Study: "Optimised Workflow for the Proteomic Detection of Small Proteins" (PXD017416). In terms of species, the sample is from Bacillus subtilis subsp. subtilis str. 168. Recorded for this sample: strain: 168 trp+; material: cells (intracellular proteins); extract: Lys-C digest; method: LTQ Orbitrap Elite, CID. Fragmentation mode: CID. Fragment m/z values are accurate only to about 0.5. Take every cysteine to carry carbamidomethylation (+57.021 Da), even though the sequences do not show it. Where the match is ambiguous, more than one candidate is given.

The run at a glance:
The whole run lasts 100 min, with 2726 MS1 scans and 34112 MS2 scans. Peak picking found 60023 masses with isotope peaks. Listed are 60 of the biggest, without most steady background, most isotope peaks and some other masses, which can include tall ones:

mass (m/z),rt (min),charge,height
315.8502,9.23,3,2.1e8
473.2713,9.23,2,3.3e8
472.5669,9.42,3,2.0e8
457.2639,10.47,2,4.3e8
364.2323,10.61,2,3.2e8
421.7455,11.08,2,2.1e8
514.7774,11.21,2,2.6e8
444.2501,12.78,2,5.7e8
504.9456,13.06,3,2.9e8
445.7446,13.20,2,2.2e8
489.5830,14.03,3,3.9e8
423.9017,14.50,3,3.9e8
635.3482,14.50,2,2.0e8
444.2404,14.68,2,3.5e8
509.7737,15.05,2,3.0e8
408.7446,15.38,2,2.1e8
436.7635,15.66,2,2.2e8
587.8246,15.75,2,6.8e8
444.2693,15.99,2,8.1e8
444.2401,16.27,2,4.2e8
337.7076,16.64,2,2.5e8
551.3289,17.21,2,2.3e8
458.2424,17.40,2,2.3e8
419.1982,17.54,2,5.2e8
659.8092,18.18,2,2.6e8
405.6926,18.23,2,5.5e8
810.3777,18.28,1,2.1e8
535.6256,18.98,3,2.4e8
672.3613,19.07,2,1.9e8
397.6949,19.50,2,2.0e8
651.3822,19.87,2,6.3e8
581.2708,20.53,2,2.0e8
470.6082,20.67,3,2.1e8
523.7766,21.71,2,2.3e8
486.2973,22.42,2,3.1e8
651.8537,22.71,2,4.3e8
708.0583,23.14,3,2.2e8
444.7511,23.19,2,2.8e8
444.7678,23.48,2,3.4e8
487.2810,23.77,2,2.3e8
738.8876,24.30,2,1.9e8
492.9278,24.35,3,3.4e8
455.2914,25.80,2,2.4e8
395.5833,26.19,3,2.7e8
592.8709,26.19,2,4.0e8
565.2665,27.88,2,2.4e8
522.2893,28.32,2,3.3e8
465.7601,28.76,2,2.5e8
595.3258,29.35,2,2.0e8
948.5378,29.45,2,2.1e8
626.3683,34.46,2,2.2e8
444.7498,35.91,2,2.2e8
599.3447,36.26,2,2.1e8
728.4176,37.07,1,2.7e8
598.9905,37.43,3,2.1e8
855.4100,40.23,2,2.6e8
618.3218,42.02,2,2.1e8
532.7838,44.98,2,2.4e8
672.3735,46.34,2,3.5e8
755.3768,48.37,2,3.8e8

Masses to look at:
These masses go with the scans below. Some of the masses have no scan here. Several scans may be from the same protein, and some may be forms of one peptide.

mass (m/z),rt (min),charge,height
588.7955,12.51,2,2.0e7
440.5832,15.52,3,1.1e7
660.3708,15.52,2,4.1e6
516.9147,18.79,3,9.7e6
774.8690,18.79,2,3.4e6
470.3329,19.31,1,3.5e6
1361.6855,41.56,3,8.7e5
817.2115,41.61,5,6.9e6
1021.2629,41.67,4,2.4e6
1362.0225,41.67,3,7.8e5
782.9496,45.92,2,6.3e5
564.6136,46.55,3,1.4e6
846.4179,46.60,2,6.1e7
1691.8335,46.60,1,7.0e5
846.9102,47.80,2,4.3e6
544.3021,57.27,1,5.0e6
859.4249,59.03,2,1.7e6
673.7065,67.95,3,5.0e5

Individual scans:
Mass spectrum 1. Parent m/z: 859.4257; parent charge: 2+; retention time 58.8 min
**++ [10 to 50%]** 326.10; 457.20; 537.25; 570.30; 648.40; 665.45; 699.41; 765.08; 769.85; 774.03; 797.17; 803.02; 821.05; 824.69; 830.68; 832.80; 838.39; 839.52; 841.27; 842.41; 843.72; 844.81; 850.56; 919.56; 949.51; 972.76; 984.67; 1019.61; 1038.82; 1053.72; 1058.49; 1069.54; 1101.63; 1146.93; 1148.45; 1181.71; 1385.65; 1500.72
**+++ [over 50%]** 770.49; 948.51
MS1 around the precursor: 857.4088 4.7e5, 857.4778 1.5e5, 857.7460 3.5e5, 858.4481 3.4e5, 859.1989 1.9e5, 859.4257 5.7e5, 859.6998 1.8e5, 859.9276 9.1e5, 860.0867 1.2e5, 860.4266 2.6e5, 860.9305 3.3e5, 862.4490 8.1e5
Fragment assignments:
- 948.51: y9
- 770.49: b7
- 699.41: b6
- 1148.45: y11
- 1019.61: y10
- 665.45: y6
- 570.30: b5
- 457.20: b4
- 1385.65: b13
- 839.52: b8-H2O
- 850.56: prec-H2O(2+)
- 326.10: b3
- 1181.71: b11
- 537.25: y5
- 949.51: y9 isotope
- 1053.72: b10
- 648.40: y6-NH3
- 1500.72: b14
Possible sequences:
1) (+26)-ALDMLEASPVQGFDAK, very likely, 90%
Protein: Malate dehydrogenase (mdh, P49814)

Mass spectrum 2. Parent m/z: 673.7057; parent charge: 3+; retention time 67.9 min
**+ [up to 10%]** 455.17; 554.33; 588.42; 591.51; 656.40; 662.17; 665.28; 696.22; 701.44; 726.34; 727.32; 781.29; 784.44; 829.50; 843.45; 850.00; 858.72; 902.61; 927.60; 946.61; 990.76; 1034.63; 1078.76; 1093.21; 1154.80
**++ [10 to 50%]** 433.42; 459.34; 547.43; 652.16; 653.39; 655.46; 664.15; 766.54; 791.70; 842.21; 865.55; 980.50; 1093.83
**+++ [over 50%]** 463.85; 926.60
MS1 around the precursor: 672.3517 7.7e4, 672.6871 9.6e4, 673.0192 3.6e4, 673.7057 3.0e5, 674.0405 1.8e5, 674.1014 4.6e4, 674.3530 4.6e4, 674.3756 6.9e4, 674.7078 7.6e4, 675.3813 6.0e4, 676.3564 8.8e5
Fragment assignments:
- 926.60: y8
- 463.85: y8(2+)
- 980.50: b9
- 865.55: b8
- 766.54: b7
- 547.43: b10(2+)
- 459.34: y4
- 433.42: b8(2+)
- 1093.83: b10
- 1154.80: y10
- 588.42: y5
- 927.60: y8 isotope
- 701.44: y6
- 554.33: b5
- 781.29: b14(2+)
- 455.17: b4
- 829.50: y7
Possible sequences:
1) (+26)-ELADVVLVDIPQLENPTK, very likely, 85%
Protein: Malate dehydrogenase (mdh, P49814)

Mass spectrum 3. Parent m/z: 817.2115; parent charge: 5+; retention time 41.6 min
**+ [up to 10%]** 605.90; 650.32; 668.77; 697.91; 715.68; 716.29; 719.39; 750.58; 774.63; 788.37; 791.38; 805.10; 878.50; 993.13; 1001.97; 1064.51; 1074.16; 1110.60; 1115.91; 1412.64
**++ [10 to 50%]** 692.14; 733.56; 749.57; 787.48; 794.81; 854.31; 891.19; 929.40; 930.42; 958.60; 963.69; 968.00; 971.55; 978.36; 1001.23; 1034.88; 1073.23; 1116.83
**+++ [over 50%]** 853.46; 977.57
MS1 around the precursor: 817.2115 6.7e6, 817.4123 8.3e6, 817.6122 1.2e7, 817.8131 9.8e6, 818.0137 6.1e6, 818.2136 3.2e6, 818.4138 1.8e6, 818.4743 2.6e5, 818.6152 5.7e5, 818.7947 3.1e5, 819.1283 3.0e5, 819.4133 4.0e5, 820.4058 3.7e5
Fragment assignments:
- 977.57: y28(3+)
- 853.46: y24(3+)
- 787.48: y22(3+)
- 929.40: y26(3+)
- 1001.23: y29(3+)
- 958.60: y27(3+)
- 749.57: y21(3+)
- 1073.23: y20(2+) or y31(3+)
- 1034.88: y30(3+)
- 692.14: y19(3+)
- 1116.83: b23-H2O(2+)
- 719.39: b7-H2O
- 697.91: y12(2+)
- 1412.64: b14
Possible sequences:
1) ITGTSNYEDTAGSDIVVITAGIARKPGMSRDDLVSTNEK, very likely, 90%
Protein: Malate dehydrogenase (mdh, P49814)

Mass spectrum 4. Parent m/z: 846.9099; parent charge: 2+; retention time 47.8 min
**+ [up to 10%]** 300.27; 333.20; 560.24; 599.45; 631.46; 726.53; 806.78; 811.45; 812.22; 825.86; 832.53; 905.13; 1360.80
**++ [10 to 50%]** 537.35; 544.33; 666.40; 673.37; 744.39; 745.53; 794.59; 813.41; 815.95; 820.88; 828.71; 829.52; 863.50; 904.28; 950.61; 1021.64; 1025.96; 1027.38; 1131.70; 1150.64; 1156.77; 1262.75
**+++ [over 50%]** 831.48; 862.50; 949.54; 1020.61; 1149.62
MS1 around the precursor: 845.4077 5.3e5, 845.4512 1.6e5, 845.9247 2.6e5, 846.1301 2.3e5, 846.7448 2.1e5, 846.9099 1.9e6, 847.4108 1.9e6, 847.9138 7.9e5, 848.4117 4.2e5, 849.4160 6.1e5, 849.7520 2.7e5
Compared with scan 1, this peptide measures about 25.03 Da lighter. The peaks in common include that scan's y5. Shifted by that mass: that scan's b11 to 1156.77, b13 to 1360.80.
Fragment assignments:
- 949.54: y9
- 862.50: y8
- 1149.62: y11
- 1020.61: y10
- 831.48: b8
- 744.39: b7
- 950.61: y9 isotope
- 863.50: y8 isotope
- 666.40: y6
- 673.37: b6
- 1021.64: y10 isotope
- 1150.64: y11 isotope
- 537.35: y5
- 813.41: b8-H2O
- 1156.77: b11
- 1262.75: y12
- 745.53: b7 isotope
- 544.33: b5
- 1131.70: y11-H2O
- 1360.80: b13
- 832.53: b8 isotope
- 811.45: y15(2+)
- 726.53: b7-H2O
- 300.27: b3
- 333.20: y3
Possible sequences:
1) ALDMLEASPVQ(deam)GFDAK, near certain, 99%
Protein: Malate dehydrogenase (mdh, P49814)

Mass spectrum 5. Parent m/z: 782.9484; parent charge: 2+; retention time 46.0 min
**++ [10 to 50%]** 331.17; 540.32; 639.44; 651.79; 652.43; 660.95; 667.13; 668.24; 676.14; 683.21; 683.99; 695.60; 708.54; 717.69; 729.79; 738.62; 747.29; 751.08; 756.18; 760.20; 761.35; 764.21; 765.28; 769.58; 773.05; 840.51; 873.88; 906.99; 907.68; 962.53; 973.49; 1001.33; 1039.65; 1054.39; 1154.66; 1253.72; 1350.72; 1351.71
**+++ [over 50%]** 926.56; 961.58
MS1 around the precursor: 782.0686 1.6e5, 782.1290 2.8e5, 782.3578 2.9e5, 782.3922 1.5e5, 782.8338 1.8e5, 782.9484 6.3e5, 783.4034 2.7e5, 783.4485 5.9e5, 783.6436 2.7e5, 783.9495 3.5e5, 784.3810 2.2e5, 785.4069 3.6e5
Compared with scan 2, the neutral mass is about 454.21 Da lighter. Shared peaks include that scan's y8 and y10. Shifted by that mass: scan 2's b10 to 639.44 (b6 here).
Fragment assignments:
- 926.56: y8
- 639.44: b6
- 1154.66: y10
- 708.54: a7
- 683.99: y12(2+)
- 1039.65: y9
- 1253.72: y11
Possible sequences:
1) VVLVDIPQLENPTK, very likely, 90%
Protein: Malate dehydrogenase (mdh, P49814)

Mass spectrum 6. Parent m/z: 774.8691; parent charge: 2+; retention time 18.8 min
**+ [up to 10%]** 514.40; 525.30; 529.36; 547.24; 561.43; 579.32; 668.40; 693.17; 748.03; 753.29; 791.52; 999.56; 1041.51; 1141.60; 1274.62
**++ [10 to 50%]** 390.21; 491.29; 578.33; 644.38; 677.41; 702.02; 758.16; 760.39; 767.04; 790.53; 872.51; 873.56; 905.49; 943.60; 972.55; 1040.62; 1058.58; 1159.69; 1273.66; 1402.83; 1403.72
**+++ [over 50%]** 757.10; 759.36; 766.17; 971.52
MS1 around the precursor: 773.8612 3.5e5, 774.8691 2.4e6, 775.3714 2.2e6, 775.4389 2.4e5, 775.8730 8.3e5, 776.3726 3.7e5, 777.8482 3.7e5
Fragment assignments:
- 971.52: b9
- 766.17: prec-H2O(2+)
- 759.36: b7
- 578.33: y5
- 972.55: b9 isotope
- 702.02: b13(2+)
- 872.51: b8
- 790.53: y7
- 644.38: b6
- 1040.62: b10-H2O
- 1273.66: b12
- 905.49: y8
- 760.39: b7 isotope
- 1058.58: b10
- 677.41: y6
- 1402.83: b13
- 491.29: y4
- 1159.69: b11
- 873.56: b8 isotope
- 390.21: y3
- 1403.72: b13 isotope
- 1274.62: b12 isotope
- 579.32: y5 isotope
- 1141.60: b11-H2O
- 529.36: b5
- 791.52: y7 isotope
Possible sequences:
1) PGMSRDDLVSTNEK, near certain, 99%
Protein: Malate dehydrogenase (mdh, P49814)

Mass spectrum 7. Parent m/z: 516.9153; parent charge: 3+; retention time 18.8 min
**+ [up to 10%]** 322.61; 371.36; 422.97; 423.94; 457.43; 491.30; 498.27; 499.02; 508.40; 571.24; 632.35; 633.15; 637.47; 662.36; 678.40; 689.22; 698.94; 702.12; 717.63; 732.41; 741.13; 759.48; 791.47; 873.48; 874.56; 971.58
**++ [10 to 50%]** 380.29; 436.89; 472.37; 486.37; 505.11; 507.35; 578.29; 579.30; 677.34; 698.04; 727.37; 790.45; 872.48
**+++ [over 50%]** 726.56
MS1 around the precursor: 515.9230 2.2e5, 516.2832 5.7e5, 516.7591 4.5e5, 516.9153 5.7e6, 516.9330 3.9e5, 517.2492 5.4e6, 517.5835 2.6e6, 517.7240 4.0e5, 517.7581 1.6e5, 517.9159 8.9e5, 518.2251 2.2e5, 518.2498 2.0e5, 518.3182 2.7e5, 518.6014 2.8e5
The same neutral mass as scan 6, at another charge and at about the same time. The peaks in common include scan 6's b8, b9, y4, y5, y6 and y7.
Fragment assignments:
- 726.56: y13(2+)
- 578.29: y5
- 380.29: b7(2+)
- 698.04: y12(2+)
- 436.89: b8(2+)
- 677.34: y6
- 872.48: b8
- 790.45: y7
- 486.37: b9(2+)
- 579.30: y5 isotope
- 632.35: y11(2+)
- 491.30: y4
- 873.48: b8 isotope
- 322.61: b6(2+)
- 971.58: b9
- 678.40: y6 isotope
- 791.47: y7 isotope
- 637.47: b12(2+)
- 571.24: b11-H2O(2+)
Possible sequences:
1) PGMSRDDLVSTNEK, near certain, 99%
Protein: Malate dehydrogenase (mdh, P49814)

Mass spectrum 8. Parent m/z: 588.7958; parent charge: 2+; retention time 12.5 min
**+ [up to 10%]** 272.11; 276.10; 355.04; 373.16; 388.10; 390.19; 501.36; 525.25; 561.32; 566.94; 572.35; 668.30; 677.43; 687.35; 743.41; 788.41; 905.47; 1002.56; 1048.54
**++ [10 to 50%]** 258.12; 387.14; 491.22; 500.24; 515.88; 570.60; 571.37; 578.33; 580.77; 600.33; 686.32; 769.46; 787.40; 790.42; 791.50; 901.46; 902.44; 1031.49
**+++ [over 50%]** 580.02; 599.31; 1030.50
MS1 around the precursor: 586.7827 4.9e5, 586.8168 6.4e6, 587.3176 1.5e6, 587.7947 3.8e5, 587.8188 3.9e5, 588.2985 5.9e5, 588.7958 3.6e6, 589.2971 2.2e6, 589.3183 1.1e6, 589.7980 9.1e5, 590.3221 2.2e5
Against scan 6, the neutral mass is about 372.15 Da lighter. Shared peaks include scan 6's y3, y4, y5, y6, y7 and y8. Moved by the same mass: that scan's b6 to 272.11 (b2 here), b7 to 387.14 (b3 here), b8 to 500.24 (b4 here), b9 to 599.31 (b5 here), b10 to 686.32 (b6 here).
Fragment assignments:
- 580.02: prec-H2O(2+)
- 599.31: b5
- 1030.50: b9
- 387.14: b3
- 790.42: y7
- 578.33: y5
- 901.46: b8
- 500.24: b4
- 686.32: b6
- 787.40: b7
- 580.77: prec-NH3(2+)
- 1031.49: b9 isotope
- 515.88: b9(2+)
- 902.44: b8 isotope
- 791.50: y7 isotope
- 258.12: y2-H2O
- 491.22: y4
- 600.33: b5 isotope
- 769.46: b7-H2O
- 561.32: y5-NH3
- 373.16: y3-NH3
- 390.19: y3
- 905.47: y8
- 668.30: b6-H2O
- 677.43: y6
- 272.11: b2
- 501.36: b4 isotope
- 788.41: b7 isotope
- 388.10: b3 isotope
- 687.35: b6 isotope
- 276.10: y2
Possible sequences:
1) RDDLVSTNEK, near certain, 99%
Protein: Malate dehydrogenase (mdh, P49814)

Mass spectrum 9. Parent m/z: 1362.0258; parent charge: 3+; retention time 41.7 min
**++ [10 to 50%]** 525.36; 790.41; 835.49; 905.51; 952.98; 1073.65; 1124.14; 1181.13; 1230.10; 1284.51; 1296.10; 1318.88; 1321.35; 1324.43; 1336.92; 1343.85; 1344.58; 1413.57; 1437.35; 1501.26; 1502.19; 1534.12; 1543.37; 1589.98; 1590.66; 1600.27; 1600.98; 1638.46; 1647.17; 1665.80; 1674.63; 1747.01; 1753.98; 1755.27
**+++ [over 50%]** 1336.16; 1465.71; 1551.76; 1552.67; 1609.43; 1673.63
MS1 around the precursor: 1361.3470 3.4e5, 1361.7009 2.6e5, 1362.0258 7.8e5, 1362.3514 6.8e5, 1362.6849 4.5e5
Fragment assignments:
- 1551.76: y30(2+)
- 1465.71: y28(2+)
- 1673.63: y32(2+)
- 1609.43: y31(2+)
- 1336.16: y25(2+)
- 1344.58: b27(2+)
- 1124.14: y21(2+)
- 1324.43: y38(3+)
- 1230.10: y23(2+)
- 1647.17: b32(2+)
- 1501.26: y29(2+)
- 1437.35: y27(2+)
- 1755.27: y33(2+)
- 1073.65: y20(2+)
- 1600.27: y31-H2O(2+)
Possible sequences:
1) ITGTSNYEDTAGSDIVVITAGIARKPGMSRDDLVSTN(deam)EK isolated at M+1, very likely, 90%
Protein: Malate dehydrogenase (mdh, P49814)

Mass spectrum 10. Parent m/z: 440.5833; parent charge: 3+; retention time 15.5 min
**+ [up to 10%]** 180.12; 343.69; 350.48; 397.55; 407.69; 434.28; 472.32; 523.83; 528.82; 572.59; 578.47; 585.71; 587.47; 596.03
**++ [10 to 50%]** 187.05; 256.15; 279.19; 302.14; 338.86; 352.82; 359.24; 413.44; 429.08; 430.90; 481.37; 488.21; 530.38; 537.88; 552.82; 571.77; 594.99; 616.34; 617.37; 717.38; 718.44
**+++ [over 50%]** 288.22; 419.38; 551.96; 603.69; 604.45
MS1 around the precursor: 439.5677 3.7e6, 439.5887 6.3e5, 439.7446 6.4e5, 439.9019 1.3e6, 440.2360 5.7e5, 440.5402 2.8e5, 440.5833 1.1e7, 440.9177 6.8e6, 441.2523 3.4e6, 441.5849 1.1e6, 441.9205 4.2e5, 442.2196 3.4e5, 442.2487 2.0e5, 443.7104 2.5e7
Fragment assignments:
- 603.69: y10(2+)
- 717.38: y6
- 530.38: y9(2+)
- 359.24: y3
- 616.34: y5
- 488.21: y4
- 302.14: b5(2+)
- 594.99: y10-H2O(2+)
- 537.88: b9(2+)
- 481.37: b8(2+)
- 718.44: y6 isotope
- 352.82: b6(2+)
- 617.37: y5 isotope
- 528.82: b9-H2O(2+)
- 578.47: b10-H2O(2+)
- 587.47: b10(2+)
- 407.69: b7-H2O(2+)
- 180.12: y3(2+)
- 343.69: b6-H2O(2+)
- 472.32: b8-H2O(2+)
Possible sequences:
1) IM(ox)RSVTQEIVK, near certain, 99%
Protein: Malate dehydrogenase (mdh, P49814)

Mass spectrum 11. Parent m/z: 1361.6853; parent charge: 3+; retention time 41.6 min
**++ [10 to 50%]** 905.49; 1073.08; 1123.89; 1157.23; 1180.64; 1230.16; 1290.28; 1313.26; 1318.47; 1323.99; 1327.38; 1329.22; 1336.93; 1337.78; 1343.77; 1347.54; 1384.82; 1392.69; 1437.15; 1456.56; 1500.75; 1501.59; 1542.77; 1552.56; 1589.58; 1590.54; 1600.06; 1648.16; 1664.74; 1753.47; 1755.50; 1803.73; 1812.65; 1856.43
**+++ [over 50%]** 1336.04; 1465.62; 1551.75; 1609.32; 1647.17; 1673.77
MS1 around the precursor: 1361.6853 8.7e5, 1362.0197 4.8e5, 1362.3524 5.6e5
Fragment assignments:
- 1551.75: y30(2+)
- 1336.04: y25(2+) or b27-H2O(2+)
- 1673.77: y32(2+)
- 1647.17: b32(2+)
- 1609.32: y31(2+)
- 1465.62: y28(2+)
- 1323.99: y38(3+)
- 1313.26: b38(3+)
- 1327.38: y25-H2O(2+)
- 1589.58: b31(2+)
- 1437.15: y27(2+)
- 1812.65: y34(2+)
- 1123.89: y21(2+)
- 1501.59: y29(2+)
- 1230.16: y23(2+)
- 1753.47: b34(2+)
- 1180.64: y22(2+)
- 1755.50: y33(2+)
- 905.49: y8
Possible sequences:
1) ITGTSNYEDTAGSDIVVITAGIARKPGMSR(cit)DDLVSTNEK, long shot, 30%
2) ITGTSNYEDTAGSDIVVITAGIAR(cit)KPGMSRDDLVSTNEK, long shot, 5%
Protein: Malate dehydrogenase (mdh, P49814), if the peptide is right

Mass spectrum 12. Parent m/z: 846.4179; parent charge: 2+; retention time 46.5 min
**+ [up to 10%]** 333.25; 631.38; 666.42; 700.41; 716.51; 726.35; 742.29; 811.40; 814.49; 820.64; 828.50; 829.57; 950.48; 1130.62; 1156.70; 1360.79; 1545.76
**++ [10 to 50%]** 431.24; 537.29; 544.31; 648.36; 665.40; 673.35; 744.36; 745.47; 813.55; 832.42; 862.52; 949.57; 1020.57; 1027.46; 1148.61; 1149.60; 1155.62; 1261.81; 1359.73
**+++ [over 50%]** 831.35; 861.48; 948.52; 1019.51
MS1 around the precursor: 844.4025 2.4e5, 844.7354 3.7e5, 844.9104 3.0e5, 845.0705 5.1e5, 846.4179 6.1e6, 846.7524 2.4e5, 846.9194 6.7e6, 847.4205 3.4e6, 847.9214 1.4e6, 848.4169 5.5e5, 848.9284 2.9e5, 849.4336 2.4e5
Compared with scan 4, this peptide measures about 0.98 Da lighter. Shared peaks include that scan's b5, b6, b7, b8, y3, y5 and y15(2+).
Fragment assignments:
- 948.52: y9
- 861.48: y8
- 1019.51: y10
- 831.35: b8
- 949.57: y9 isotope
- 744.36: b7
- 1148.61: y11
- 862.52: y8 isotope
- 537.29: y5
- 673.35: b6
- 1020.57: y10 isotope
- 665.40: y6
- 1149.60: y11 isotope
- 813.55: b8-H2O
- 745.47: b7 isotope
- 544.31: b5
- 1027.46: b10
- 1155.62: b11
- 832.42: b8 isotope
- 1359.73: b13
- 648.36: y6-NH3
- 1261.81: y12
- 431.24: b4
- 631.38: y12(2+)
- 1130.62: y11-H2O
- 726.35: b7-H2O
- 333.25: y3
- 1545.76: b15
- 811.40: y15(2+)
- 666.42: y6 isotope
- 716.51: a7
- 814.49: b8-H2O isotope
- 1360.79: b13 isotope
- 1156.70: b11 isotope
Possible sequences:
1) ALDMLEASPVQGFDAK, near certain, 99%
Protein: Malate dehydrogenase (mdh, P49814)

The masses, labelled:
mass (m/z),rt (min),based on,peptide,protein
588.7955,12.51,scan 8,RDDLVSTNEK,mdh
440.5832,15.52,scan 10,IM(ox)RSVTQEIVK,mdh
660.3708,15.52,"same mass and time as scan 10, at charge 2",IM(ox)RSVTQEIVK,mdh
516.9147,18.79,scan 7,PGMSRDDLVSTNEK,mdh
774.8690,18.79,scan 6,PGMSRDDLVSTNEK,mdh
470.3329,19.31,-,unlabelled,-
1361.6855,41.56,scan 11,ITGTSNYEDTAGSDIVVITAGIARKPGMSR(cit)DDLVSTNEK (only a guess),"mdh, if the peptide is right"
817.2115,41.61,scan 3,ITGTSNYEDTAGSDIVVITAGIARKPGMSRDDLVSTNEK,mdh
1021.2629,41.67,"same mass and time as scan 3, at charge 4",ITGTSNYEDTAGSDIVVITAGIARKPGMSRDDLVSTNEK,mdh
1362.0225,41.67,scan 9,ITGTSNYEDTAGSDIVVITAGIARKPGMSRDDLVSTN(deam)EK isolated at M+1,mdh
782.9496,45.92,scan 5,VVLVDIPQLENPTK,mdh
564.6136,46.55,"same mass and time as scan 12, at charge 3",ALDMLEASPVQGFDAK,mdh
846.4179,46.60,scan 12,ALDMLEASPVQGFDAK,mdh
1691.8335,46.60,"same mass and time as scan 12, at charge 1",ALDMLEASPVQGFDAK,mdh
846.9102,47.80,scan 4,ALDMLEASPVQ(deam)GFDAK,mdh
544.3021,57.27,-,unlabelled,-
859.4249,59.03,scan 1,(+26)-ALDMLEASPVQGFDAK,mdh
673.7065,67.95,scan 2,(+26)-ELADVVLVDIPQLENPTK,mdh

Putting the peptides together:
- Scans 1, 2, 3, 4, 5, 6, 7, 8, 9, 10 and 12: 7 peptides of Malate dehydrogenase (mdh, P49814). These scans cover residues 28-45 and 48-113 of its 312 residues. Scan 11 may belong here too.